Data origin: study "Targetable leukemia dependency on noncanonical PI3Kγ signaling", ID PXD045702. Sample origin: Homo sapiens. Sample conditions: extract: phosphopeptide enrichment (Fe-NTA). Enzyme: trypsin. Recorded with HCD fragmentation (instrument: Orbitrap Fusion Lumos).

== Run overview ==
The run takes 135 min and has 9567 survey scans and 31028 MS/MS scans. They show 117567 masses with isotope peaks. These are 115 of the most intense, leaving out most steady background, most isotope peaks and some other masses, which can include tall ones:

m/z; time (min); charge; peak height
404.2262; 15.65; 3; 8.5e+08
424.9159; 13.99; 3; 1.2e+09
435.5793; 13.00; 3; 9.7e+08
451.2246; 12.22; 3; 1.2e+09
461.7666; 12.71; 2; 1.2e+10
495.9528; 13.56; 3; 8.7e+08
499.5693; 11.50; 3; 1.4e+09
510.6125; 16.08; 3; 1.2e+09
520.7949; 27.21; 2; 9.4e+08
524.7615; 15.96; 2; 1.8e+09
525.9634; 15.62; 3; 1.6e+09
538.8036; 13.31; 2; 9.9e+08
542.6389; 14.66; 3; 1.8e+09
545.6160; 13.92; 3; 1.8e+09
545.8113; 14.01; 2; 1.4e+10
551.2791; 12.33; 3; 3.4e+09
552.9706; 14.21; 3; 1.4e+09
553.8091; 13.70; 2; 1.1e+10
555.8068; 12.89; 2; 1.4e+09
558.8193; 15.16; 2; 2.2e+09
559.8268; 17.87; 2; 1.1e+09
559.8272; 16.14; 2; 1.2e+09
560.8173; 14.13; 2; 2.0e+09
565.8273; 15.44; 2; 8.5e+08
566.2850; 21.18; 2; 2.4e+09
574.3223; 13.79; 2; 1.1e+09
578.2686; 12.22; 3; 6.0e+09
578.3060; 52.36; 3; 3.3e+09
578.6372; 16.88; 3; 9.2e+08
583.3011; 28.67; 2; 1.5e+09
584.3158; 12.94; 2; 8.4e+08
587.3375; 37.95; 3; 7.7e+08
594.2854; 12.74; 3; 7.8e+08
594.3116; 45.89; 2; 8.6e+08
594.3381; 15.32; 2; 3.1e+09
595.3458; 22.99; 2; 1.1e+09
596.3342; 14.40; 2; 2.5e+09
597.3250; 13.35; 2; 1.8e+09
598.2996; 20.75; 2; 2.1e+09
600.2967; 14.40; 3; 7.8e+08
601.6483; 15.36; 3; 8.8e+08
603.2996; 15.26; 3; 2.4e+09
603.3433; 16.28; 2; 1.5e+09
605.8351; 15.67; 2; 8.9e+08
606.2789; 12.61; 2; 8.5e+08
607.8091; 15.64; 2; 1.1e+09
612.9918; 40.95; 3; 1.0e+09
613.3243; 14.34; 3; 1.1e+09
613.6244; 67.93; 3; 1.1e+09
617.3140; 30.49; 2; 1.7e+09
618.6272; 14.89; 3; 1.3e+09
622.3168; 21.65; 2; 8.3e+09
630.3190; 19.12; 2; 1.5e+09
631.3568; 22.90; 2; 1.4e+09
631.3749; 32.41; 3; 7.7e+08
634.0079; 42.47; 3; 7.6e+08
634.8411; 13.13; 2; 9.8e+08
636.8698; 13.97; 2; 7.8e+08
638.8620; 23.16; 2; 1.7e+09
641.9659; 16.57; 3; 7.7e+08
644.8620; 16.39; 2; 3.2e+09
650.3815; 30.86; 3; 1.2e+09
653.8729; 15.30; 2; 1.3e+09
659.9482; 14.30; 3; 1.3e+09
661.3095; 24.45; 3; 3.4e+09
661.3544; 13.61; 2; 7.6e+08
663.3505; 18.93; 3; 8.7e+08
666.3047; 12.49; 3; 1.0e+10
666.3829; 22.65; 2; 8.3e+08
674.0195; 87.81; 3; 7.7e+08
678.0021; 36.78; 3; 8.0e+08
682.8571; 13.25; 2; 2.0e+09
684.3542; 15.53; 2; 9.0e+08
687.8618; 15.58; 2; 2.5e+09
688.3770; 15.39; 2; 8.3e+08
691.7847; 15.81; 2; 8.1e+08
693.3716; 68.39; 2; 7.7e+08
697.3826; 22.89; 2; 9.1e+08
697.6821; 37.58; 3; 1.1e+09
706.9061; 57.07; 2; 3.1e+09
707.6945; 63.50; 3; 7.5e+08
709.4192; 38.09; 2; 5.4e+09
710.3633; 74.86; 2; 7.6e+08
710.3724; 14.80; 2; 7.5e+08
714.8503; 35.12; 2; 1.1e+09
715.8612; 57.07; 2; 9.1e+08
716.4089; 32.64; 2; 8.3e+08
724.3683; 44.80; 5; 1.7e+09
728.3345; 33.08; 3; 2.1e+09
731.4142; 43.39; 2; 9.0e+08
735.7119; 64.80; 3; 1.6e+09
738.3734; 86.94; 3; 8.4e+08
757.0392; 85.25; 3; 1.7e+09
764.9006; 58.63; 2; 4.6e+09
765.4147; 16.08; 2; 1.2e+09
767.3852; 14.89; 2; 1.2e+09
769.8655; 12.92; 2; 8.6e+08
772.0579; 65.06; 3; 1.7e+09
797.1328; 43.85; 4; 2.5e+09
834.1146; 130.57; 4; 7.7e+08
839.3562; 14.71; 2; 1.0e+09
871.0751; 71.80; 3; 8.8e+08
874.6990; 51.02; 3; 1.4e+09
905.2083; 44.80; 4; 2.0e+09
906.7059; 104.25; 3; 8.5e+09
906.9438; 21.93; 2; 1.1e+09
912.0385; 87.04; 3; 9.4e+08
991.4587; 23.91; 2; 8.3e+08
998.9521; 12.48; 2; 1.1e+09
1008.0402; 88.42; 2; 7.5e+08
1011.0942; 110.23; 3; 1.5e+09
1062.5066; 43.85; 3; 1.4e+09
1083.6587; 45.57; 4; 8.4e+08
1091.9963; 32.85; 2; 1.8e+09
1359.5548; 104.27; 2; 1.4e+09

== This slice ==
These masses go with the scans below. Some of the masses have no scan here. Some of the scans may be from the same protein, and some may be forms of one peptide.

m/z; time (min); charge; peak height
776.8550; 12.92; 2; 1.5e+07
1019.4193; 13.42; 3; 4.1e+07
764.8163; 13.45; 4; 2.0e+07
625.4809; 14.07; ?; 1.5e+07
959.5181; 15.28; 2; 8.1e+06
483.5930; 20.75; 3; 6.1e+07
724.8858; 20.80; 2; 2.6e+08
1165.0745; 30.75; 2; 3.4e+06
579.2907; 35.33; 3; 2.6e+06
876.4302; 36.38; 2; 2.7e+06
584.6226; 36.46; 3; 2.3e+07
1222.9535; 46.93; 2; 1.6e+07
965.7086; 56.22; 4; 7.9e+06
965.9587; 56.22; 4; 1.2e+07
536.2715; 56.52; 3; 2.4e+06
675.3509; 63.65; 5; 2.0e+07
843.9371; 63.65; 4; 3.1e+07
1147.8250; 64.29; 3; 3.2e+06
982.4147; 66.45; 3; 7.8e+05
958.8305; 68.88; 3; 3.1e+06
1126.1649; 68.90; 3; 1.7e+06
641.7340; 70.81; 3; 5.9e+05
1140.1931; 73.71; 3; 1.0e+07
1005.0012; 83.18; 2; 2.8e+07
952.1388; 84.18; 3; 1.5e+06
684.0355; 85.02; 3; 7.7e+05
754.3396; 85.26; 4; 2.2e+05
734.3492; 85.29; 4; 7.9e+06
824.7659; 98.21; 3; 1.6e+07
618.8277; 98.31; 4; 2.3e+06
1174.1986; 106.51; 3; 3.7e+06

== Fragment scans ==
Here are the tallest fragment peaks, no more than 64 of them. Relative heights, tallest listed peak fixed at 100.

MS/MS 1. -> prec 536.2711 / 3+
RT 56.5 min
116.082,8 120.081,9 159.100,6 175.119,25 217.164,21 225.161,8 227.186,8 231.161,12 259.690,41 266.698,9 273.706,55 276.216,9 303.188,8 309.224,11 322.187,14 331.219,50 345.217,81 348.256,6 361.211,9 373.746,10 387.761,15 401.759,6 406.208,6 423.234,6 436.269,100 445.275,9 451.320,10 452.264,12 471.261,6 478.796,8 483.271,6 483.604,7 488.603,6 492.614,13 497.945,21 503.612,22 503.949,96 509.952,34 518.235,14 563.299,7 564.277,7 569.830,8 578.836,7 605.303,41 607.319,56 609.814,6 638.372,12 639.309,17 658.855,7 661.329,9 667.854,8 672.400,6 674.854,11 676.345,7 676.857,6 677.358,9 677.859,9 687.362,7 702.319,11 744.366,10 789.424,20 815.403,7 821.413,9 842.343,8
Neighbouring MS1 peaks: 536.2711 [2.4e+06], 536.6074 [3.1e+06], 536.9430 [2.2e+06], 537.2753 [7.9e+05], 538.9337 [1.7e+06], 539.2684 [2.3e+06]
What each peak is: no ion series assigned
Sequences that fit: unknown

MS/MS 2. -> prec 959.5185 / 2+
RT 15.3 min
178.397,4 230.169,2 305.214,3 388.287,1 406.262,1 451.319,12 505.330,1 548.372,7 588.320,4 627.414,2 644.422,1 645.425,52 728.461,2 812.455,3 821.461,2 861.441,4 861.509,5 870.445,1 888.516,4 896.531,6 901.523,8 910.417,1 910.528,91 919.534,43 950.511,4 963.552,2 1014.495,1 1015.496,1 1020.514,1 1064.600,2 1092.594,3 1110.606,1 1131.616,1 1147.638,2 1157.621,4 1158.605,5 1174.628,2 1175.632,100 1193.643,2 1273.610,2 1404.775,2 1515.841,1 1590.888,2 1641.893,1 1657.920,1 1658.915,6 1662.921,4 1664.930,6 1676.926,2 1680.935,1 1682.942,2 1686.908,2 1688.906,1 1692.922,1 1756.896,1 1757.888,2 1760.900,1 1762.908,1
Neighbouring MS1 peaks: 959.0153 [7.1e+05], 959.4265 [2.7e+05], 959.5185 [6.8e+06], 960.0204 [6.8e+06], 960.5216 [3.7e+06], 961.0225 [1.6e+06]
What each peak is:
305.214: cleaved tag
406.262: b1
451.319: y1
505.330: b2
548.372: y2
588.320: b8-H3PO4²⁺
627.414: y3-H2O
645.425: y3
728.461: y4-H3PO4
910.528: precursor-H3PO4²⁺
950.511: precursor-H2O²⁺
963.552: b6
1064.600: a7
1092.594: b7
1175.632: b8-H3PO4
1273.610: b8
Sequences that fit:
* (tmtpro)-TVNSTRET(ph)PPK(tmtpro) (firm)
Protein: Heterochromatin protein 1-binding protein 3 (HP1BP3, Q5SSJ5)

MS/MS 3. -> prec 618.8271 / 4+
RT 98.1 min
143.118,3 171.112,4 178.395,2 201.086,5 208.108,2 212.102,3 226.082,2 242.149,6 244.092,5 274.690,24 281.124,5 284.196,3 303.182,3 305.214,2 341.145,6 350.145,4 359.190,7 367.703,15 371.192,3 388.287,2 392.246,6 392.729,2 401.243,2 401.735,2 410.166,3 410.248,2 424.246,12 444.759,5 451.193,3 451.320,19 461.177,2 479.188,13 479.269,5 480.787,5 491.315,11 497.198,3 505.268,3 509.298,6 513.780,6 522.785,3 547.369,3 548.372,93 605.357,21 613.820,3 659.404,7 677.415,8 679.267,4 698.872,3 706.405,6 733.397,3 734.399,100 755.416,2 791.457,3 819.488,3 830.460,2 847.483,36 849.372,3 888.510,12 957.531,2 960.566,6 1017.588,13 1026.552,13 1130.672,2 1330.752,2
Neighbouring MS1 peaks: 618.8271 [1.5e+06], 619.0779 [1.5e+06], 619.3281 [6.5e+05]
What each peak is:
143.118: int LG-CO
171.112: int LG
201.086: int AE
212.102: int PN
226.082: int NE-H2O
242.149: int GLA
244.092: int NE
274.690: y2²⁺
284.196: int ILG
305.214: cleaved tag
341.145: int PNE
371.192: int GLAE
392.246: b1
444.759: y5²⁺
451.320: y1
479.269: y6-H3PO4²⁺
491.315: b2
522.785: y7-H3PO4²⁺
548.372: y2
605.357: b3
659.404: y3-H2O
677.415: y3
706.405: a4
734.399: b4
791.457: y4
819.488: a5
830.460: b5-NH3
847.483: b5
888.510: y5
957.531: y6-H3PO4
960.566: b6
1017.588: b7
1130.672: b8
1330.752: b10
Sequences that fit:
* (tmtpro)-SVNEILGLAESS(ph)PNEPK(tmtpro) (firm)
Protein: Caspase activity and apoptosis inhibitor 1 (CAAP1, Q9H8G2)

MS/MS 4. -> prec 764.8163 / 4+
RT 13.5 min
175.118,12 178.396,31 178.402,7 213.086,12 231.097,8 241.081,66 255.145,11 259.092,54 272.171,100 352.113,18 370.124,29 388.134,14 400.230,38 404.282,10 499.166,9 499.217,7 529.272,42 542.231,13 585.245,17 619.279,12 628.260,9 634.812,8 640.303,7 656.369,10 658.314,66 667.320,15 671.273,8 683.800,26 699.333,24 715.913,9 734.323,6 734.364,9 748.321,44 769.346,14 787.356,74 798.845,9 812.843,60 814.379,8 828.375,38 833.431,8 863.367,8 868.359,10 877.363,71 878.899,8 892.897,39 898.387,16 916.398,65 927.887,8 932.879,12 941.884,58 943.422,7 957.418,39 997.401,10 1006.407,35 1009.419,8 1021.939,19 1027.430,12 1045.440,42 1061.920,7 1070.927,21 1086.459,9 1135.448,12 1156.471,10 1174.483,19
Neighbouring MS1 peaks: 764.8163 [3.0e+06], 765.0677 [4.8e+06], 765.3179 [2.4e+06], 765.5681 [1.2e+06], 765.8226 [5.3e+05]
What each peak is:
175.118: y1
231.097: int EE-CO
241.081: int EE-H2O
255.145: y2-NH3
259.092: int EE
272.171: y2
370.124: int EEE-H2O
388.134: int EEE
400.230: y3
404.282: b1
499.217: b9³⁺
529.272: y4
542.231: b10³⁺
585.245: b11³⁺
619.279: b7²⁺
628.260: b12³⁺
634.812: b8-H3PO4²⁺
640.303: y5-H2O
656.369: b3
658.314: y5
671.273: b13³⁺
683.800: b8²⁺
699.333: b9-H3PO4²⁺
748.321: b9²⁺
769.346: y6-H2O
787.356: y6
812.843: b10²⁺
828.375: b11-H3PO4²⁺
868.359: b11-H2O²⁺
877.363: b11²⁺
892.897: b12-H3PO4²⁺
898.387: y7-H2O
916.398: y7
932.879: b12-H2O²⁺
941.884: b12²⁺
957.418: b13-H3PO4²⁺
997.401: b13-H2O²⁺
1006.407: b13²⁺
1021.939: b14-H3PO4²⁺
1027.430: y8-H2O
1045.440: y8
1061.920: b14-H2O²⁺
1070.927: b14²⁺
1086.459: b15-H3PO4²⁺
1135.448: b15²⁺
1156.471: y9-H2O
1174.483: y9
Sequences that fit:
* (tmtpro)-VHDRS(ph)EEEEEEEEEEEEEQPR (firm)
Protein: DDB1- and CUL4-associated factor 8 (DCAF8, Q5TAQ9)

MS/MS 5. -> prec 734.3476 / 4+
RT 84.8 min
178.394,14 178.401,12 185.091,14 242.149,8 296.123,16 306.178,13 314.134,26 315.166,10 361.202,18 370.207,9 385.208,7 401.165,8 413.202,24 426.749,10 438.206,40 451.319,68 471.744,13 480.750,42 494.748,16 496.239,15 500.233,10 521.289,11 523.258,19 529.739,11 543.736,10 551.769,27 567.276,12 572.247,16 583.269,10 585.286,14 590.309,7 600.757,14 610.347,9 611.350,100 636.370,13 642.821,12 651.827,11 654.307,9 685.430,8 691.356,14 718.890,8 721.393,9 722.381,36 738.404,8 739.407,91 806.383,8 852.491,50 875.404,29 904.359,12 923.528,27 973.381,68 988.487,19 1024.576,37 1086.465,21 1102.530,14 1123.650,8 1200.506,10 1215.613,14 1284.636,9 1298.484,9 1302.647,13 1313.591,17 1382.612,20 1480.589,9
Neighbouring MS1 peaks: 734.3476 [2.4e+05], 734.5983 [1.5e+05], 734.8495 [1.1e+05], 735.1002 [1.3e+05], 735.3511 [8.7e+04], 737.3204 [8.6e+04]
What each peak is:
185.091: int SP
242.149: int IQ
296.123: int PSE-H2O
306.178: y2²⁺
314.134: int PSE
315.166: int GGLS
370.207: y3²⁺
385.208: int LSPS
401.165: int SPSE
413.202: int PSEV
426.749: y4²⁺
451.319: y1
521.289: b2
585.286: int PSEVTA
590.309: b3-H3PO4
611.350: y2
691.356: b4-H3PO4
718.890: y10²⁺
721.393: y3-H2O
722.381: y3-NH3
739.407: y3
806.383: b5-H3PO4
852.491: y4
904.359: b5
923.528: y5
973.381: b6-H3PO4
1024.576: y6
1086.465: b7-H3PO4
1123.650: y7
1200.506: b9-H3PO4
1298.484: b9
1313.591: b10-H3PO4
1480.589: b11-H2O
Sequences that fit:
* (tmtpro)-SES(ph)TDS(ph)LGGLSPSEVTAIQC(cam)K(tmtpro) (fair)
* (tmtpro)-SEST(ph)DS(ph)LGGLSPSEVTAIQC(cam)K(tmtpro) (speculative)
Protein: Germinal-center associated nuclear protein (MCM3AP, O60318)

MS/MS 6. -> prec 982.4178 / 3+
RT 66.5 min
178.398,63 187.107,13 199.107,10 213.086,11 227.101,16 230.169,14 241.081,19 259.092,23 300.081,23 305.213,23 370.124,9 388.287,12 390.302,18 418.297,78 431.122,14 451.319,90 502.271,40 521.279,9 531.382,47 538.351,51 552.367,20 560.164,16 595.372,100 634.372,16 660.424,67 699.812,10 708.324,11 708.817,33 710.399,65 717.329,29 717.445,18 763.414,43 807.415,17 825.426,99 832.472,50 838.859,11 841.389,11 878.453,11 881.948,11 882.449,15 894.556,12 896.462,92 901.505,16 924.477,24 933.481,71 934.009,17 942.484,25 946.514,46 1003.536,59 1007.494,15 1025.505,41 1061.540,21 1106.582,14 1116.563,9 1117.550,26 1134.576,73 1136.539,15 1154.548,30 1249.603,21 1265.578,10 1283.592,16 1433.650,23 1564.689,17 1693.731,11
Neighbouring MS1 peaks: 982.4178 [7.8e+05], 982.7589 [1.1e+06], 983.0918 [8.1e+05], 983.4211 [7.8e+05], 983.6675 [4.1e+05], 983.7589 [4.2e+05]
What each peak is:
241.081: int EE-H2O
259.092: int EE
305.213: cleaved tag
390.302: a1
418.297: b1
451.319: y1
531.382: b2
538.351: y2
595.372: y3
660.424: b3
710.399: y4
717.445: b4
807.415: y5-H2O
825.426: y5
832.472: b5
878.453: y6-H2O
896.462: y6
946.514: b6
1003.536: b7
1007.494: y7-H2O
1025.505: y7
1106.582: a8
1116.563: b8-H2O
1117.550: b8-NH3
1134.576: b8
1136.539: y8-H2O
1154.548: y8
1249.603: b9
1265.578: y9-H2O
1283.592: y9
1433.650: b11-H3PO4
1564.689: b12-H3PO4
1693.731: b13-H3PO4
Sequences that fit:
* (tmtpro)-ILEGDNGMDS(ph)DMEEEADDGSK(tmtpro) (good)
Protein: Caspase activity and apoptosis inhibitor 1 (CAAP1, Q9H8G2)

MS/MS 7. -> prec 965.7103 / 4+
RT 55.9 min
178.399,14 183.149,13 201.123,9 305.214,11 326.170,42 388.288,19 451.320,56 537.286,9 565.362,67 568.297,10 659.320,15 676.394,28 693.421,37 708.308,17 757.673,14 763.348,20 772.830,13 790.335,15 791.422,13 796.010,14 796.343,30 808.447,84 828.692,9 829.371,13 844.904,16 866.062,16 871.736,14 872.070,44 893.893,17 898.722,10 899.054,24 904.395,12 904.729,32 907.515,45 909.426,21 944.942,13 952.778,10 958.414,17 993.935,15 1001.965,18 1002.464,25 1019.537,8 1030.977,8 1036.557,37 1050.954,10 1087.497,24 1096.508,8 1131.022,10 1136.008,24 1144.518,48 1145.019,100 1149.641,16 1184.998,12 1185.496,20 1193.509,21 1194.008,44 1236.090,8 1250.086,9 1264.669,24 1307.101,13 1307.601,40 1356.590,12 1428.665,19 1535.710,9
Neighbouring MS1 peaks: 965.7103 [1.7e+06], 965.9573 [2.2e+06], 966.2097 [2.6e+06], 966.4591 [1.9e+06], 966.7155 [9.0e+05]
What each peak is:
305.214: cleaved tag
326.170: int PID
451.320: y1
537.286: b6-H3PO4²⁺
565.362: y2
568.297: int PIDIE
659.320: b8-H3PO4²⁺
676.394: y3-NH3
693.421: y3
708.308: b8²⁺
772.830: b9²⁺
791.422: y4-NH3
796.010: b17³⁺
796.343: b17³⁺+i
808.447: y4
829.371: b10²⁺
844.904: b11-H3PO4²⁺
893.893: b11²⁺
904.395: b20³⁺
904.729: b20³⁺+i
907.515: y5
909.426: b12-H3PO4²⁺
944.942: b13-H3PO4²⁺
958.414: b12²⁺
993.935: b13²⁺
1001.965: b14-H3PO4²⁺
1002.464: b14-H3PO4²⁺+i
1019.537: y6-NH3
1036.557: y6
1050.954: b14²⁺
1087.497: b16-H3PO4²⁺
1144.518: b17-H3PO4²⁺
1145.019: b17-H3PO4²⁺+i
1149.641: y7
1184.998: b17-NH3²⁺
1185.496: b17-NH3²⁺+i
1193.509: b17²⁺
1194.008: b17²⁺+i
1264.669: y8
1307.101: b20-H3PO4²⁺
Sequences that fit:
* (tmtpro)-REREES(ph)EDELEEANGNNPIDIEVDQNK(tmtpro) (firm)
Protein: REST corepressor 1 (RCOR1, Q9UKL0)

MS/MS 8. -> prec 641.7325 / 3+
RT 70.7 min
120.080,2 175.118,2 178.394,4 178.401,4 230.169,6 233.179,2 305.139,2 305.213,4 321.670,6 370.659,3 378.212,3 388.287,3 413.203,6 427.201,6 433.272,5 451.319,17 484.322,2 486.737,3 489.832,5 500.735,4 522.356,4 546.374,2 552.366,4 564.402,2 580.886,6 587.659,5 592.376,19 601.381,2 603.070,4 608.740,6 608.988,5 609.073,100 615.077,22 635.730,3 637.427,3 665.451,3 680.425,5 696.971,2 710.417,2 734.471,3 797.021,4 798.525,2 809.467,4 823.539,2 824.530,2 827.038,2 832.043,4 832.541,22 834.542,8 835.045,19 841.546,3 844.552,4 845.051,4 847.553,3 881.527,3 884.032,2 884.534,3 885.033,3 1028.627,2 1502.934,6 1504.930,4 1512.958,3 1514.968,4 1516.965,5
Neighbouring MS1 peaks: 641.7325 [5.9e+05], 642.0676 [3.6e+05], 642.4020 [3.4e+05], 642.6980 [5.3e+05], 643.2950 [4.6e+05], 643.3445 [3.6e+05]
What each peak is:
305.213: cleaved tag
433.272: b1
451.319: y1
489.832: b3²⁺
546.374: b4²⁺
552.366: y2
580.886: b5-H3PO4²⁺
609.073: precursor-H3PO4³⁺
635.730: precursor-H2O³⁺
637.427: b6-H3PO4²⁺
665.451: y3
696.971: y7-H3PO4²⁺
734.471: y4-H3PO4
847.553: y5-H3PO4
Sequences that fit:
* (tmtpro)-QLK(tmtpro)LS(ph)ITK(tmtpro) (firm)
Protein: Anamorsin (CIAPIN1, Q6FI81)

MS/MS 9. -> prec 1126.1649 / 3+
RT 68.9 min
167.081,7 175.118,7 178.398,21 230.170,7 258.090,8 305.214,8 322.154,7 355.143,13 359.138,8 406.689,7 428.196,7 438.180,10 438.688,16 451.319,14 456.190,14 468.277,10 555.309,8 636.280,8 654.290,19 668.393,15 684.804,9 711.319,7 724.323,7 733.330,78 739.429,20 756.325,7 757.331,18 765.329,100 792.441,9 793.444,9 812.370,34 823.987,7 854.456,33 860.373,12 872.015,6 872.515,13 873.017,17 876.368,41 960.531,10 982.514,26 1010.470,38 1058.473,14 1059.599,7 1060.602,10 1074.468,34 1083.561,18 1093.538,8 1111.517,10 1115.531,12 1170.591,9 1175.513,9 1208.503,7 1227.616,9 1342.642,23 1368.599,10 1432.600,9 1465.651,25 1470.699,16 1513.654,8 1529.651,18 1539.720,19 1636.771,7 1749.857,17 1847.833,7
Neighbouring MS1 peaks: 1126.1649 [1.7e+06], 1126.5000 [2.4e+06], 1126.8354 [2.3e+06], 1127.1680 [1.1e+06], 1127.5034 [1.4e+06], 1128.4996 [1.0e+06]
What each peak is:
175.118: y1
258.090: int PC(cam)
305.214: cleaved tag
322.154: y2
355.143: int PPC(cam)
359.138: int PC(cam)T
406.689: y7-CH4SO²⁺
438.688: y7²⁺
456.190: int PPC(cam)T
468.277: b1
555.309: b2
654.290: int PPC(cam)TPT
668.393: b3
733.330: y13-CH4SO²⁺
739.429: b4
756.325: y13-H2O²⁺
765.329: y13²⁺
812.370: y7-CH4SO
854.456: b5
876.368: y7
982.514: b6
1010.470: y9-CH4SO
1074.468: y9
1083.561: b7
1111.517: y10-CH4SO
1170.591: b8
1175.513: y10
1227.616: b9
1342.642: b10
1368.599: y12-CH4SO
1432.600: y12
1465.651: y13-CH4SO
1470.699: b11
1529.651: y13
1539.720: b12-H3PO4
1636.771: b13-H3PO4
1749.857: b14-H3PO4
1847.833: b14
Sequences that fit:
* (tmtpro)-YSLADQTSGDQS(ph)PLPPC(cam)TPTPPC(cam)AEM(ox)R (firm)
Protein: Tyrosine-protein phosphatase non-receptor type 11 (PTPN11, Q06124)

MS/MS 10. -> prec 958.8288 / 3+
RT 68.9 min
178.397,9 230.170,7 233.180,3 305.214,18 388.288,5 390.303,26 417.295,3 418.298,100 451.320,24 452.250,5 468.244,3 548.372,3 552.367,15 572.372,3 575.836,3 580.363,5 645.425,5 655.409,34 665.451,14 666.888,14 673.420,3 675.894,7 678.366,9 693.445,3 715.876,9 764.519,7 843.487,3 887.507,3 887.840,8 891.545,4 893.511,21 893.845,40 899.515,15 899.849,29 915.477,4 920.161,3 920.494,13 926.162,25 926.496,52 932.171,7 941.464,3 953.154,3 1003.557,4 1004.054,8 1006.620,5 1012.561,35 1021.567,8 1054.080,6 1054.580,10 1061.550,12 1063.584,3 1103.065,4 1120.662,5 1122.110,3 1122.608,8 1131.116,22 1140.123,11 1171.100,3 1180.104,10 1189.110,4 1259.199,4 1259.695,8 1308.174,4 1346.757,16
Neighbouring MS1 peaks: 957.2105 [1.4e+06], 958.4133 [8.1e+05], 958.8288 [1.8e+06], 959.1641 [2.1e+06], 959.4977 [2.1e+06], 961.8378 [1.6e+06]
What each peak is:
305.214: cleaved tag
390.303: a1
418.298: b1
451.320: y1
552.367: y2
572.372: b3
575.836: b10-H3PO4²⁺
655.409: b4-H3PO4
665.451: y3
715.876: b12-H3PO4²⁺
764.519: y4
926.162: precursor-H3PO4³⁺
926.496: precursor-H3PO4³⁺+i
953.154: precursor-NH3³⁺
1006.620: y6
1012.561: y17-H3PO4²⁺
1061.550: y17²⁺
1103.065: y18-H3PO4²⁺
1120.662: y7
1180.104: y20-H3PO4²⁺
1346.757: y9
Sequences that fit:
* (tmtpro)-IPGT(ph)PGAGGRLS(ph)PENNQVLTK(tmtpro) (firm)
Protein: Transcription initiation factor TFIID subunit 12 (TAF12, Q16514)

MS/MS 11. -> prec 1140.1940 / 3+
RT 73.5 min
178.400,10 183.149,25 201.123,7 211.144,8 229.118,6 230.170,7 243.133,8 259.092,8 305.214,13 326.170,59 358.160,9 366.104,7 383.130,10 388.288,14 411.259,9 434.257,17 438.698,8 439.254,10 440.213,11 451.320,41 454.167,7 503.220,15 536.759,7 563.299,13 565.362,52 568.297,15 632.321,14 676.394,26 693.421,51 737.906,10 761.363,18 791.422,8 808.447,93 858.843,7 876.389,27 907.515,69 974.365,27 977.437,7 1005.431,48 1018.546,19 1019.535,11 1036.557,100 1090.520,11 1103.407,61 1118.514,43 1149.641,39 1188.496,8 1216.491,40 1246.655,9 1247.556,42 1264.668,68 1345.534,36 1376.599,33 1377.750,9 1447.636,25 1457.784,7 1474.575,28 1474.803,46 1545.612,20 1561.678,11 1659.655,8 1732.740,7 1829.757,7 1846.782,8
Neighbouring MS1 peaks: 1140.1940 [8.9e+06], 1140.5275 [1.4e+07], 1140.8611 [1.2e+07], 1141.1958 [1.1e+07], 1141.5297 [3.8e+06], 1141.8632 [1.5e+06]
Compared with scan 7, the neutral mass is about 441.25 Da lighter. Shared peaks include scan 7's y1, y2, y3, y4, y5, y6, y7 and y8.
What each peak is:
183.149: int PI-CO
201.123: int ID-CO
211.144: int PI
229.118: int ID
243.133: int EL
259.092: int EE
305.214: cleaved tag
326.170: int PID
358.160: int DEL
434.257: b1
439.254: int PIDI
440.213: int NPID
451.320: y1
563.299: b2
565.362: y2
568.297: int PIDIE
632.321: b3-H3PO4
676.394: y3-NH3
693.421: y3
737.906: y10²⁺
761.363: b4-H3PO4
791.422: y4-NH3
808.447: y4
876.389: b5-H3PO4
907.515: y5
974.365: b5
1005.431: b6-H3PO4
1018.546: y6-H2O
1019.535: y6-NH3
1036.557: y6
1103.407: b6
1118.514: b7-H3PO4
1149.641: y7
1188.496: a7
1216.491: b7
1246.655: y8-H2O
1247.556: b8-H3PO4
1264.668: y8
1345.534: b8
1376.599: b9-H3PO4
1377.750: y9
1447.636: b10-H3PO4
1457.784: y10-NH3
1474.575: b9
1474.803: y10
1545.612: b10
1561.678: b11-H3PO4
1659.655: b11
1732.740: b13-H3PO4
1846.782: b14-H3PO4
Sequences that fit:
* (tmtpro)-EES(ph)EDELEEANGNNPIDIEVDQNK(tmtpro) (firm)
Protein: REST corepressor 1 (RCOR1, Q9UKL0)

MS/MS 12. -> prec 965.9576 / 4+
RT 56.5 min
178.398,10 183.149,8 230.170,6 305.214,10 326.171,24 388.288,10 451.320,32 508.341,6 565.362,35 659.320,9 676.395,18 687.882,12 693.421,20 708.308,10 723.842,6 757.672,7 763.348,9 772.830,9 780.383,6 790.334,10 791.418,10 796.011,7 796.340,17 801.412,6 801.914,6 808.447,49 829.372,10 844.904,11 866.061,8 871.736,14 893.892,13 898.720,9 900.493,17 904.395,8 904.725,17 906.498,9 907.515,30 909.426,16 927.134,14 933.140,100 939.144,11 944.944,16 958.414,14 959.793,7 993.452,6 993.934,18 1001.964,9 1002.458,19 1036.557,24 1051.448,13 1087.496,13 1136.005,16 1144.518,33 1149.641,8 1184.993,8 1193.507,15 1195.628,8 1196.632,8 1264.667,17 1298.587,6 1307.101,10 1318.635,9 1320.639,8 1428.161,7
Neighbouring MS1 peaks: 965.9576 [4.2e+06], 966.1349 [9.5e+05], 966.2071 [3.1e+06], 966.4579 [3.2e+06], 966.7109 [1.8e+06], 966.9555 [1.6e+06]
What each peak is:
305.214: cleaved tag
326.171: int PID
451.320: y1
565.362: y2
659.320: b8-H3PO4²⁺
676.395: y3-NH3
693.421: y3
708.308: b8²⁺
723.842: b9-H3PO4²⁺
772.830: b9²⁺
780.383: b10-H3PO4²⁺
791.418: y4-NH3
796.011: b17³⁺
796.340: b17³⁺+i
808.447: y4
829.372: b10²⁺
844.904: b11-H3PO4²⁺
893.892: b11²⁺
904.395: b20³⁺
904.725: b20³⁺+i
907.515: y5
909.426: b12-H3PO4²⁺
944.944: b13-H3PO4²⁺
958.414: b12²⁺
993.934: b13²⁺
1001.964: b14-H3PO4²⁺
1002.458: b14-H3PO4²⁺+i
1036.557: y6
1087.496: b16-H3PO4²⁺
1144.518: b17-H3PO4²⁺
1149.641: y7
1184.993: b17-NH3²⁺
1193.507: b17²⁺
1264.667: y8
1298.587: b19²⁺
1307.101: b20-H3PO4²⁺
1428.161: b22-H3PO4²⁺
Sequences that fit:
* (tmtpro)-REREES(ph)EDELEEANGNNPIDIEVDQNK(tmtpro) selected as M+1 (firm)
Protein: REST corepressor 1 (RCOR1, Q9UKL0)

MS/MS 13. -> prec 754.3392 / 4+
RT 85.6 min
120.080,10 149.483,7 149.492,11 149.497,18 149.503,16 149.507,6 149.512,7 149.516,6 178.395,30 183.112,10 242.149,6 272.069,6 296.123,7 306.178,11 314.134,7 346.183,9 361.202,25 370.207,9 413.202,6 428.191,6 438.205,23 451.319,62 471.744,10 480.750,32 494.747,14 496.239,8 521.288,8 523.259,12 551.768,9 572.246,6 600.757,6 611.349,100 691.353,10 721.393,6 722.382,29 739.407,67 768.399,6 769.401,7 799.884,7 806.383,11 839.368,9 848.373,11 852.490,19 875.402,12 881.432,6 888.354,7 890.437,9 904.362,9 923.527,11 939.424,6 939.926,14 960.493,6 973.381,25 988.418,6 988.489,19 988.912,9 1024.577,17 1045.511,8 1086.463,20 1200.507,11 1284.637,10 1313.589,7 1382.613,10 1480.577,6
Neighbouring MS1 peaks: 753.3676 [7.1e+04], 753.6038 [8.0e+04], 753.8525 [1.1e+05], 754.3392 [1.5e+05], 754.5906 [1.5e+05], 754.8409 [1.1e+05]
What each peak is:
242.149: int IQ
296.123: int PSE-H2O
306.178: y2²⁺
314.134: int PSE
370.207: y3²⁺
413.202: int PSEV
451.319: y1
521.288: b2
611.349: y2
691.353: b4-H3PO4
721.393: y3-H2O
722.382: y3-NH3
739.407: y3
806.383: b5-H3PO4
852.490: y4
904.362: b5
923.527: y5
973.381: b6-H3PO4
1024.577: y6
1086.463: b7-H3PO4
1200.507: b9-H3PO4
1313.589: b10-H3PO4
1480.577: b11-H3PO4
Sequences that fit:
* (tmtpro)-SES(ph)TDS(ph)LGGLS(ph)PSEVTAIQC(cam)K(tmtpro) (tentative)
* (tmtpro)-SEST(ph)DS(ph)LGGLS(ph)PSEVTAIQC(cam)K(tmtpro) (speculative)
* (tmtpro)-SES(ph)TDS(ph)LGGLSPS(ph)EVTAIQC(cam)K(tmtpro) (speculative)
Protein: Germinal-center associated nuclear protein (MCM3AP, O60318)

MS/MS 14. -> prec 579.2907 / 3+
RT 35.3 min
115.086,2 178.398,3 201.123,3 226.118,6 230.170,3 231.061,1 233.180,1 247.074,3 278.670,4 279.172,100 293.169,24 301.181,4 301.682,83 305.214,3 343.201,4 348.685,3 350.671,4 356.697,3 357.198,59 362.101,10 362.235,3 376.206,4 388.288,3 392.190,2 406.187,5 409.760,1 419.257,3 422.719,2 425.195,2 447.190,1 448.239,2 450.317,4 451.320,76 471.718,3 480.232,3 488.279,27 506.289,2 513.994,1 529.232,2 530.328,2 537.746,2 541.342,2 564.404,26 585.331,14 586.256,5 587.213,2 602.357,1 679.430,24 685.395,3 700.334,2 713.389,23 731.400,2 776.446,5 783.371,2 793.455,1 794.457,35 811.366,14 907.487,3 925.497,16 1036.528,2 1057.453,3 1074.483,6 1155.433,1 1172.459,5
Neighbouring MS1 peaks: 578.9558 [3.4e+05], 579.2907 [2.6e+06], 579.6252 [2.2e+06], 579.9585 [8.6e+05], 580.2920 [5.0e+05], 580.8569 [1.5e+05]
What each peak is:
226.118: int PQ
231.061: int DD
247.074: int MD
305.214: cleaved tag
362.101: int MDD
362.235: b1
419.257: b2
451.320: y1
488.279: b3-H3PO4
564.404: y2
585.331: b4-H3PO4
586.256: b3
587.213: int PQMDD
679.430: y3
713.389: b5-H3PO4
776.446: y4-H2O
783.371: a5
794.457: y4
811.366: b5
907.487: y5-H2O
925.497: y5
1036.528: y6-NH3
1074.483: b8-H3PO4
1155.433: b8-NH3
1172.459: b8
Sequences that fit:
* (tmtpro)-GGS(ph)PQMDDIK(tmtpro) (firm)
Protein: Translation initiation factor eIF2B subunit epsilon (EIF2B5, Q13144)

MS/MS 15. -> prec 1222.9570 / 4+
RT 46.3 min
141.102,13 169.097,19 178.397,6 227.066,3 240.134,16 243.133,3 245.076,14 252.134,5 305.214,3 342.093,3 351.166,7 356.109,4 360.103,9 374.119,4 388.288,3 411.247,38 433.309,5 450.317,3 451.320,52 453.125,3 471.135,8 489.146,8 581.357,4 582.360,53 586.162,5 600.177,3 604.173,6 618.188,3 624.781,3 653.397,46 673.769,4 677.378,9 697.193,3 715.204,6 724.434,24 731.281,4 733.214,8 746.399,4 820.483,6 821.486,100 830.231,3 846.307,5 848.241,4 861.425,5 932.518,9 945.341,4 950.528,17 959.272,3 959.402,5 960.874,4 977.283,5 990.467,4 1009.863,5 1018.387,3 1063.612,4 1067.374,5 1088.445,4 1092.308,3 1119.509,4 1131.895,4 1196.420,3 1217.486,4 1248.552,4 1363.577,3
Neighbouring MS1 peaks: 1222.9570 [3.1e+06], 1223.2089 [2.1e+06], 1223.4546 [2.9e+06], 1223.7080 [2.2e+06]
What each peak is: no ion series assigned
Sequences that fit: unknown

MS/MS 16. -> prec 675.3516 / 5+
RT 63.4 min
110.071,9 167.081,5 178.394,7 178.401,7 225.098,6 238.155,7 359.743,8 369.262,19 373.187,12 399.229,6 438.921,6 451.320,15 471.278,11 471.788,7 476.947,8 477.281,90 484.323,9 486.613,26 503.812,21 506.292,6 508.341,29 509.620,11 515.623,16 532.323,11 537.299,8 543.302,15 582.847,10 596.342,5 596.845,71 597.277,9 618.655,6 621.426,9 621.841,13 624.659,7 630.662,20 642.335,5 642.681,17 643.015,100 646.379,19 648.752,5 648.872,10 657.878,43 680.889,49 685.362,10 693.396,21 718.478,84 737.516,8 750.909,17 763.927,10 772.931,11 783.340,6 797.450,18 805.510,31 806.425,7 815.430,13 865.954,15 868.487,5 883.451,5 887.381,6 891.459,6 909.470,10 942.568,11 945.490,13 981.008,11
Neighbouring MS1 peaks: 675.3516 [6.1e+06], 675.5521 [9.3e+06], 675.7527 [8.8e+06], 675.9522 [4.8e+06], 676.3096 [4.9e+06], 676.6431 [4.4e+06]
What each peak is:
110.071: H immonium
225.098: int HS
359.743: y4²⁺
369.262: b1²⁺
373.187: int PFQ
438.921: y9³⁺
451.320: y1
471.788: y6²⁺
503.812: b4²⁺
508.341: y2
532.323: b5²⁺
596.845: b6²⁺
597.277: int PFQHS
621.426: y3
646.379: b7²⁺
648.872: y9-H2O²⁺
657.878: y9²⁺
680.889: b8-H3PO4²⁺
693.396: y10²⁺
718.478: y4
737.516: b1
750.909: y11²⁺
772.931: b10-H3PO4²⁺
805.510: y5
806.425: y12-H2O²⁺
815.430: y12²⁺
865.954: y13²⁺
909.470: y14²⁺
942.568: y6
945.490: b13-H3PO4²⁺
981.008: b14-H3PO4²⁺
Sequences that fit:
* (tmtpro)-K(tmtpro)PGDGEVS(ph)PSTEDAPFQHSPLGK(tmtpro) (firm)
Protein: Germinal-center associated nuclear protein (MCM3AP, O60318)

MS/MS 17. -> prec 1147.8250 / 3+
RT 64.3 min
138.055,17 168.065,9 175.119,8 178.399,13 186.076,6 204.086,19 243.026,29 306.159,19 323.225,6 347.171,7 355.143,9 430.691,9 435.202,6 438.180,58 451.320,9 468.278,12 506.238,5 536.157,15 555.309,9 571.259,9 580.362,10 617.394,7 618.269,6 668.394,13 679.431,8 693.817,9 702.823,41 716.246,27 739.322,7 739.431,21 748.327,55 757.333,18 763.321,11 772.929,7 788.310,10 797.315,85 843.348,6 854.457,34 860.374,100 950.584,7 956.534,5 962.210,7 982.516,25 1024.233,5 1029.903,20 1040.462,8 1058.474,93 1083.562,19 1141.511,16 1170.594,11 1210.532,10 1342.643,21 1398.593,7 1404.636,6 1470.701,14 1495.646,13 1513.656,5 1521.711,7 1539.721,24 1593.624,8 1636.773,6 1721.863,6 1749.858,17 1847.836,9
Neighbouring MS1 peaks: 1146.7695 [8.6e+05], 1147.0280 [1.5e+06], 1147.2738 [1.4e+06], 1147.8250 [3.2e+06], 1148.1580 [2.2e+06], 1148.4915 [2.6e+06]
What each peak is:
175.119: y1
306.159: y2
355.143: int PPC(cam)
430.691: y7²⁺
435.202: y3
468.278: b1
506.238: y4
536.157: int PPC(cam)T(ph)
555.309: b2
571.259: y10-H3PO4²⁺
668.394: b3
739.431: b4
748.327: y13-H3PO4²⁺
763.321: y6
788.310: y13-H2O²⁺
797.315: y13²⁺
843.348: y7-NH3
854.457: b5
860.374: y7
982.516: b6
1040.462: y9-H2O
1058.474: y9
1083.562: b7
1141.511: y10-H3PO4
1170.594: b8
1342.643: b10
1398.593: y12-H3PO4
1470.701: b11
1495.646: y13-H3PO4
1539.721: b12-H3PO4
1593.624: y13
1636.773: b13-H3PO4
1749.858: b14-H3PO4
1847.836: b14
Sequences that fit:
* (tmtpro)-YSLADQTSGDQS(ph)PLPPC(cam)T(ph)PTPPC(cam)AEMR selected as M+1 (firm)
Protein: Tyrosine-protein phosphatase non-receptor type 11 (PTPN11, Q06124)

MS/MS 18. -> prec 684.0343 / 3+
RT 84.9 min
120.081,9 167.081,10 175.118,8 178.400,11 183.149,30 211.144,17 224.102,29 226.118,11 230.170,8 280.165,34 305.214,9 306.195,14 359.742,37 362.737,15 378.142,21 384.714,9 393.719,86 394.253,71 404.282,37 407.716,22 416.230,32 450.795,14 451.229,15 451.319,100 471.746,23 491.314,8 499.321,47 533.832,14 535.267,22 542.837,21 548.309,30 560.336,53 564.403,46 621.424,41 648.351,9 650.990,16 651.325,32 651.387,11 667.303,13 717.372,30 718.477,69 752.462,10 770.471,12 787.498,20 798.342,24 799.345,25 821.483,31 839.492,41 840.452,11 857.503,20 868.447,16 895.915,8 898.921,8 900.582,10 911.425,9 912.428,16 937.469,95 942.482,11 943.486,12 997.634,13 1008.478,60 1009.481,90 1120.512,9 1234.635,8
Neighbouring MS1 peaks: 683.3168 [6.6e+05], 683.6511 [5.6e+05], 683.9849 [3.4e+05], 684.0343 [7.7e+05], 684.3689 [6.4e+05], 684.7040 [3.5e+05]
What each peak is:
183.149: int PL-CO
211.144: int PL
305.214: cleaved tag
359.742: y4²⁺
378.142: int S(ph)PL
394.253: y5-H3PO4²⁺
404.282: b1
450.795: y6-H3PO4²⁺
451.319: y1
491.314: b2
499.321: y7-H3PO4²⁺
542.837: y8-H3PO4²⁺
548.309: y7²⁺
560.336: b3-H3PO4
564.403: y2
621.424: y3
718.477: y4
770.471: b5-H3PO4
787.498: y5-H3PO4
840.452: a5
857.503: b6-H3PO4
868.447: b5
900.582: y6-H3PO4
937.469: b6-H2O
997.634: y7-H3PO4
1234.635: b9-H3PO4
Sequences that fit:
* (tmtpro)-VSS(ph)PLSPLS(ph)PGIK(tmtpro) (firm)
Protein: CTTNBP2 N-terminal-like protein (CTTNBP2NL, Q9P2B4)

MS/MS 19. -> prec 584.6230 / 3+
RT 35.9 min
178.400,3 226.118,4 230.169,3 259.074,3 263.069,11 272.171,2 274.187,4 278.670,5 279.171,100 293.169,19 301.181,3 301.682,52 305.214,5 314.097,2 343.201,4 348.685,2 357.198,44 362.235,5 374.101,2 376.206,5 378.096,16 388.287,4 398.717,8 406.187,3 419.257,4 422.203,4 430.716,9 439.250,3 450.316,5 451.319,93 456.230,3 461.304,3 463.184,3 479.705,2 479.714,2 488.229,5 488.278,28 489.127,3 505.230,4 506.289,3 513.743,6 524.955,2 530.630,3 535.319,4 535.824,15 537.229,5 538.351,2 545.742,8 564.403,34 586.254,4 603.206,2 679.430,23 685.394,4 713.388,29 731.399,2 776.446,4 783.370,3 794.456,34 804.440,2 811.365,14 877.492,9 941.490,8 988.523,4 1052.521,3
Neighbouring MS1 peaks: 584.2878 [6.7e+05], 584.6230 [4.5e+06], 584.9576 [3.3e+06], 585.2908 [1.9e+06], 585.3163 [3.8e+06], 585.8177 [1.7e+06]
Against scan 14, the neutral mass is about 16.00 Da heavier. Shared peaks include scan 14's b1, b2, b3, b5, y1, y2, y3 and y4. Shifted by that mass: scan 14's y5 to 941.490.
What each peak is:
305.214: cleaved tag
362.235: b1
378.096: int M(ox)DD
419.257: b2
451.319: y1
488.278: b3-H3PO4
564.403: y2
586.254: b3
603.206: int PQM(ox)DD
679.430: y3
713.388: b5-H3PO4
776.446: y4-H2O
783.370: a5
794.456: y4
811.365: b5
877.492: y5-CH4SO
941.490: y5
1052.521: y6-NH3
Sequences that fit:
* (tmtpro)-GGS(ph)PQM(ox)DDIK(tmtpro) (firm)
Protein: Translation initiation factor eIF2B subunit epsilon (EIF2B5, Q13144)

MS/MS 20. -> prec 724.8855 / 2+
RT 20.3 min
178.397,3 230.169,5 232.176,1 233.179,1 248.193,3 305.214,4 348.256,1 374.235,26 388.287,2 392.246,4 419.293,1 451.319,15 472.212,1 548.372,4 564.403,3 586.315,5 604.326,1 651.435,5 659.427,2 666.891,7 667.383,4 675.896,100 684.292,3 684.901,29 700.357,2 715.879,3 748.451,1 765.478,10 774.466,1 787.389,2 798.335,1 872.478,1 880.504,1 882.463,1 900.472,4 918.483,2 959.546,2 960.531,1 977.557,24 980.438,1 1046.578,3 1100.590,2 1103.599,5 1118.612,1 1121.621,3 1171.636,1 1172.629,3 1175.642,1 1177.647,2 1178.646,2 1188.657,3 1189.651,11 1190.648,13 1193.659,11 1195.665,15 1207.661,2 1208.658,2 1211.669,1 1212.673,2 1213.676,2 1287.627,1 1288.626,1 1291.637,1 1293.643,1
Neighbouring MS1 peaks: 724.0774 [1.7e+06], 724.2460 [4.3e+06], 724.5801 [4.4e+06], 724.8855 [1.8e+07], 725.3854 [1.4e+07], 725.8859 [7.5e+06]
What each peak is:
305.214: cleaved tag
374.235: y4-H2O²⁺
451.319: y1
472.212: b1
564.403: y2
586.315: b3-H3PO4
651.435: y3
675.896: precursor-H3PO4²⁺
684.292: b3
700.357: b4-H3PO4
715.879: precursor-H2O²⁺
748.451: y4-NH3
765.478: y4
787.389: b5-H3PO4
798.335: b4
880.504: y5
900.472: b6-H3PO4
959.546: y6-H2O
960.531: y6-NH3
977.557: y6
980.438: b6-H2O
Sequences that fit:
* (tmtpro)-S(ph)PDNSIK(tmtpro) (firm)
Protein: REST corepressor 1 (RCOR1, Q9UKL0)

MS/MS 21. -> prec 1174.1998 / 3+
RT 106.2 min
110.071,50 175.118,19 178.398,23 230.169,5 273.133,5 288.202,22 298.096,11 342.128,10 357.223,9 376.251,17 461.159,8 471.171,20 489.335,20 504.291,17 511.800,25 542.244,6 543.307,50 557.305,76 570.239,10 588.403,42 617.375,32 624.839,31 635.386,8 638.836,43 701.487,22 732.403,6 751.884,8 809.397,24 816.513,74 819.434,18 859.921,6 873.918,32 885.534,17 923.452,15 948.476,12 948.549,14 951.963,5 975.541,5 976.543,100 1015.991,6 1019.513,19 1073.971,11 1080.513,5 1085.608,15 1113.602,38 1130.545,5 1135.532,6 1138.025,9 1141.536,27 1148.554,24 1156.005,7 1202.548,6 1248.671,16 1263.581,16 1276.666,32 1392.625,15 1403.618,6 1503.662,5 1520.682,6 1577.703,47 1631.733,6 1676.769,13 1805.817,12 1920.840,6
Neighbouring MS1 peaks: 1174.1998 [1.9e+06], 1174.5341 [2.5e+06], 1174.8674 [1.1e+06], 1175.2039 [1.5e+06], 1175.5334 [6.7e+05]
What each peak is:
110.071: H immonium
175.118: y1
288.202: y2
298.096: int C(cam)H
342.128: int PED
357.223: y3-H3PO4
376.251: b1
461.159: int C(cam)HY
471.171: int PEDE
489.335: b2
504.291: y4-H3PO4
557.305: b7²⁺
570.239: int PEDEV
588.403: b3
617.375: y5-H3PO4
638.836: b8²⁺
701.487: b4
732.403: y6-H3PO4
751.884: b10²⁺
809.397: b11²⁺
816.513: b5
819.434: y7-H3PO4
873.918: b12²⁺
923.452: b13²⁺
948.476: y8-H3PO4
948.549: a6
951.963: b14²⁺
976.543: b6
1015.991: b15²⁺
1019.513: y9-H3PO4
1073.971: y19-H3PO4²⁺
1080.513: b16²⁺
1085.608: a7
1113.602: b7
1138.025: b17²⁺
1141.536: precursor-H3PO4³⁺
1148.554: y10-H3PO4
1202.548: b18²⁺
1248.671: a8
1263.581: y11-H3PO4
1276.666: b8
1392.625: y12-H3PO4
1403.618: b22²⁺
1520.682: y13-H3PO4
1577.703: y14-H3PO4
1676.769: y15-H3PO4
1805.817: y16-H3PO4
1920.840: y17-H3PO4
Sequences that fit:
* (tmtpro)-ALVLDC(cam)HYPEDEVGQEDEAESDIFS(ph)IR (firm)
Protein: Complement component 1 Q subcomponent-binding protein, mitochondrial (C1QBP, Q07021)

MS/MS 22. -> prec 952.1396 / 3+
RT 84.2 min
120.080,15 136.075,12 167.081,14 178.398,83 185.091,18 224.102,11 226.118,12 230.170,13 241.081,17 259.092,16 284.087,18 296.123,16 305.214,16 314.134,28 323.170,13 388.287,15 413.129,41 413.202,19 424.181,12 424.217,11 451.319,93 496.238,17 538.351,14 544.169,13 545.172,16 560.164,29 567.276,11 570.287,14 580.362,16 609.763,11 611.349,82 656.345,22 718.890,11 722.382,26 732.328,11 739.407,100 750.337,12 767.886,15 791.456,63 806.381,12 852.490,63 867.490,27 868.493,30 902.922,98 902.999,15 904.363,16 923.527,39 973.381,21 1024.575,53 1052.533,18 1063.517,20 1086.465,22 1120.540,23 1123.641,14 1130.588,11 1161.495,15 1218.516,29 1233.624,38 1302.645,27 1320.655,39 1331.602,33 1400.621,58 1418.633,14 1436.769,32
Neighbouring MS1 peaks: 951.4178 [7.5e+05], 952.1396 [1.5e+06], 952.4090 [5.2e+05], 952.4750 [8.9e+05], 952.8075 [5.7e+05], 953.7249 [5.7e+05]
What each peak is:
167.081: int SP-H2O
185.091: int SP
296.123: int PSE-H2O
305.214: cleaved tag
314.134: int PSE
413.202: int PSEV
451.319: y1
611.349: y2
718.890: y10²⁺
722.382: y3-NH3
739.407: y3
806.381: b5-H3PO4
852.490: y4
904.363: b5
923.527: y5
973.381: b6-H2O
1024.575: y6
1063.517: b8-H3PO4
1086.465: b7-H2O
1120.540: b9-H3PO4
1123.641: y7
1161.495: b8
1218.516: b9
1233.624: b10-H3PO4
1320.655: b11-H3PO4
1331.602: b10
1400.621: b11-H2O
1418.633: b11
1436.769: y10
Sequences that fit:
* (tmtpro)-SES(ph)TDSLGGLSPSEVTAIQC(cam)K(tmtpro) (tentative)
* (tmtpro)-S(ph)ESTDSLGGLSPSEVTAIQC(cam)K(tmtpro) (speculative)
* (tmtpro)-SEST(ph)DSLGGLSPSEVTAIQC(cam)K(tmtpro) (speculative)
Protein: Germinal-center associated nuclear protein (MCM3AP, O60318)

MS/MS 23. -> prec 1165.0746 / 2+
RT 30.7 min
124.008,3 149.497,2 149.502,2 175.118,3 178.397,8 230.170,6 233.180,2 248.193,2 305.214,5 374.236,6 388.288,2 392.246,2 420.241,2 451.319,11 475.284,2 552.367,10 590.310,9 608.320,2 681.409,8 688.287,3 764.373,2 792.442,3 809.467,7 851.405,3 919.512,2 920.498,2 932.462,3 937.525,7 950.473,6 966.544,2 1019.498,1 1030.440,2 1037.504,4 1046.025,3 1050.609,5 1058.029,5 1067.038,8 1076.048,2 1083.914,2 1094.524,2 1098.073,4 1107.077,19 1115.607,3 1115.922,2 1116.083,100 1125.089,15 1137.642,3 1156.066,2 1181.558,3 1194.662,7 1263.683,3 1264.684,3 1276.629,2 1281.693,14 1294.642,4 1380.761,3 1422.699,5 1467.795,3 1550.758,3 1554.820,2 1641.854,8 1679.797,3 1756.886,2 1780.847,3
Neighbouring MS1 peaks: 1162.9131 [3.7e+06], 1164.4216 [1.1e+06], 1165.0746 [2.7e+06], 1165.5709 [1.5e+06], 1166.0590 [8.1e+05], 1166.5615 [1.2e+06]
What each peak is:
305.214: cleaved tag
451.319: y1
475.284: b2-H3PO4
552.367: y2
590.310: b3-H3PO4
681.409: y3
688.287: b3
764.373: b5-H3PO4
792.442: y4-NH3
809.467: y4
851.405: b6-H3PO4
919.512: y5-H2O
920.498: y5-NH3
937.525: y5
950.473: b7-H3PO4
1030.440: b7-H2O
1037.504: b8-H3PO4
1050.609: y6
1094.524: b9-H3PO4
1116.083: precursor-H3PO4²⁺
1137.642: y7
1156.066: precursor-H2O²⁺
1181.558: b10-H3PO4
1194.662: y8
1263.683: y9-H2O
1264.684: y9-H2O+i
1281.693: y9
1294.642: b11-H3PO4
1380.761: y10
1422.699: b12-H3PO4
1467.795: y11
1550.758: b13-H3PO4
1554.820: y12
1641.854: y13
1679.797: b14-H3PO4
1756.886: y14
1780.847: b15-H3PO4
Sequences that fit:
* (tmtpro)-S(ph)TDSSSVSGSLQQETK(tmtpro) (tentative)
* (tmtpro)-ST(ph)DSSSVSGSLQQETK(tmtpro) (speculative)
Protein: Caspase activity and apoptosis inhibitor 1 (CAAP1, Q9H8G2)

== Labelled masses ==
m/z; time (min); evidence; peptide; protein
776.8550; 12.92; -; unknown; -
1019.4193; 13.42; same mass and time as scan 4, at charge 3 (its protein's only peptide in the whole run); (tmtpro)-VHDRS(ph)EEEEEEEEEEEEEQPR; DCAF8 (rests on one peptide)
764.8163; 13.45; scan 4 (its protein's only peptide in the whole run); (tmtpro)-VHDRS(ph)EEEEEEEEEEEEEQPR; DCAF8 (rests on one peptide)
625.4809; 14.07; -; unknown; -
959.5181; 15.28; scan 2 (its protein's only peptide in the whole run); (tmtpro)-TVNSTRET(ph)PPK(tmtpro); HP1BP3 (rests on one peptide)
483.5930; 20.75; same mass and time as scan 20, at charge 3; (tmtpro)-S(ph)PDNSIK(tmtpro); RCOR1
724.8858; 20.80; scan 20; (tmtpro)-S(ph)PDNSIK(tmtpro); RCOR1
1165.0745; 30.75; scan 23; (tmtpro)-S(ph)TDSSSVSGSLQQETK(tmtpro) (site uncertain); CAAP1
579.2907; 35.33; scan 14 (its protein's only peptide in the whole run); (tmtpro)-GGS(ph)PQMDDIK(tmtpro); EIF2B5 (rests on one peptide)
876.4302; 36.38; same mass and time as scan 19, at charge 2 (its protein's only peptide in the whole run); (tmtpro)-GGS(ph)PQM(ox)DDIK(tmtpro); EIF2B5 (rests on one peptide)
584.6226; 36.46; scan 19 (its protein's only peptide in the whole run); (tmtpro)-GGS(ph)PQM(ox)DDIK(tmtpro); EIF2B5 (rests on one peptide)
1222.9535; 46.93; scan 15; unknown; -
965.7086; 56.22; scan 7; (tmtpro)-REREES(ph)EDELEEANGNNPIDIEVDQNK(tmtpro); RCOR1
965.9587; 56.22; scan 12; (tmtpro)-REREES(ph)EDELEEANGNNPIDIEVDQNK(tmtpro) selected as M+1; RCOR1
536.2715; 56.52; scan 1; unknown; -
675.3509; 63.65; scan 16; (tmtpro)-K(tmtpro)PGDGEVS(ph)PSTEDAPFQHSPLGK(tmtpro); MCM3AP
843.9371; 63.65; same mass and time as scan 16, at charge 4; (tmtpro)-K(tmtpro)PGDGEVS(ph)PSTEDAPFQHSPLGK(tmtpro); MCM3AP
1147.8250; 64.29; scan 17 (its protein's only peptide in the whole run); (tmtpro)-YSLADQTSGDQS(ph)PLPPC(cam)T(ph)PTPPC(cam)AEMR selected as M+1; PTPN11 (rests on one peptide)
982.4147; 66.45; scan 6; (tmtpro)-ILEGDNGMDS(ph)DMEEEADDGSK(tmtpro); CAAP1
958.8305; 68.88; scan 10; (tmtpro)-IPGT(ph)PGAGGRLS(ph)PENNQVLTK(tmtpro); TAF12
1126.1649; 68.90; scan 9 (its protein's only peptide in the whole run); (tmtpro)-YSLADQTSGDQS(ph)PLPPC(cam)TPTPPC(cam)AEM(ox)R; PTPN11 (rests on one peptide)
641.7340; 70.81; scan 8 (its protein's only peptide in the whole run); (tmtpro)-QLK(tmtpro)LS(ph)ITK(tmtpro); CIAPIN1 (rests on one peptide)
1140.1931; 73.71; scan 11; (tmtpro)-EES(ph)EDELEEANGNNPIDIEVDQNK(tmtpro); RCOR1
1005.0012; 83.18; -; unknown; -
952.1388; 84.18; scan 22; (tmtpro)-SES(ph)TDSLGGLSPSEVTAIQC(cam)K(tmtpro) (site uncertain); MCM3AP
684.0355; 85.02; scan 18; (tmtpro)-VSS(ph)PLSPLS(ph)PGIK(tmtpro); CTTNBP2NL
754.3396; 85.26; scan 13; (tmtpro)-SES(ph)TDS(ph)LGGLS(ph)PSEVTAIQC(cam)K(tmtpro) (site uncertain); MCM3AP
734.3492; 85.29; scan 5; (tmtpro)-SES(ph)TDS(ph)LGGLSPSEVTAIQC(cam)K(tmtpro) (site uncertain); MCM3AP
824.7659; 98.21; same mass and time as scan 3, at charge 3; (tmtpro)-SVNEILGLAESS(ph)PNEPK(tmtpro); CAAP1
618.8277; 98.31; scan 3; (tmtpro)-SVNEILGLAESS(ph)PNEPK(tmtpro); CAAP1
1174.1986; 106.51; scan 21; (tmtpro)-ALVLDC(cam)HYPEDEVGQEDEAESDIFS(ph)IR; C1QBP

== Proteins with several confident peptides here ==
- Scans 3, 6 and 23: 3 peptides of Caspase activity and apoptosis inhibitor 1 (CAAP1, Q9H8G2). These scans cover residues 89-104, 194-214 and 301-317 of its 361 residues.
- Scans 5, 13, 16 and 22: 2 peptides of Germinal-center associated nuclear protein (MCM3AP, O60318). These scans cover residues 420-440 and 520-542 of its 1980 residues.
- Scans 7, 11, 12 and 20: 3 peptides of REST corepressor 1 (RCOR1, Q9UKL0). These scans cover residues 255-281 and 460-466 of its 485 residues.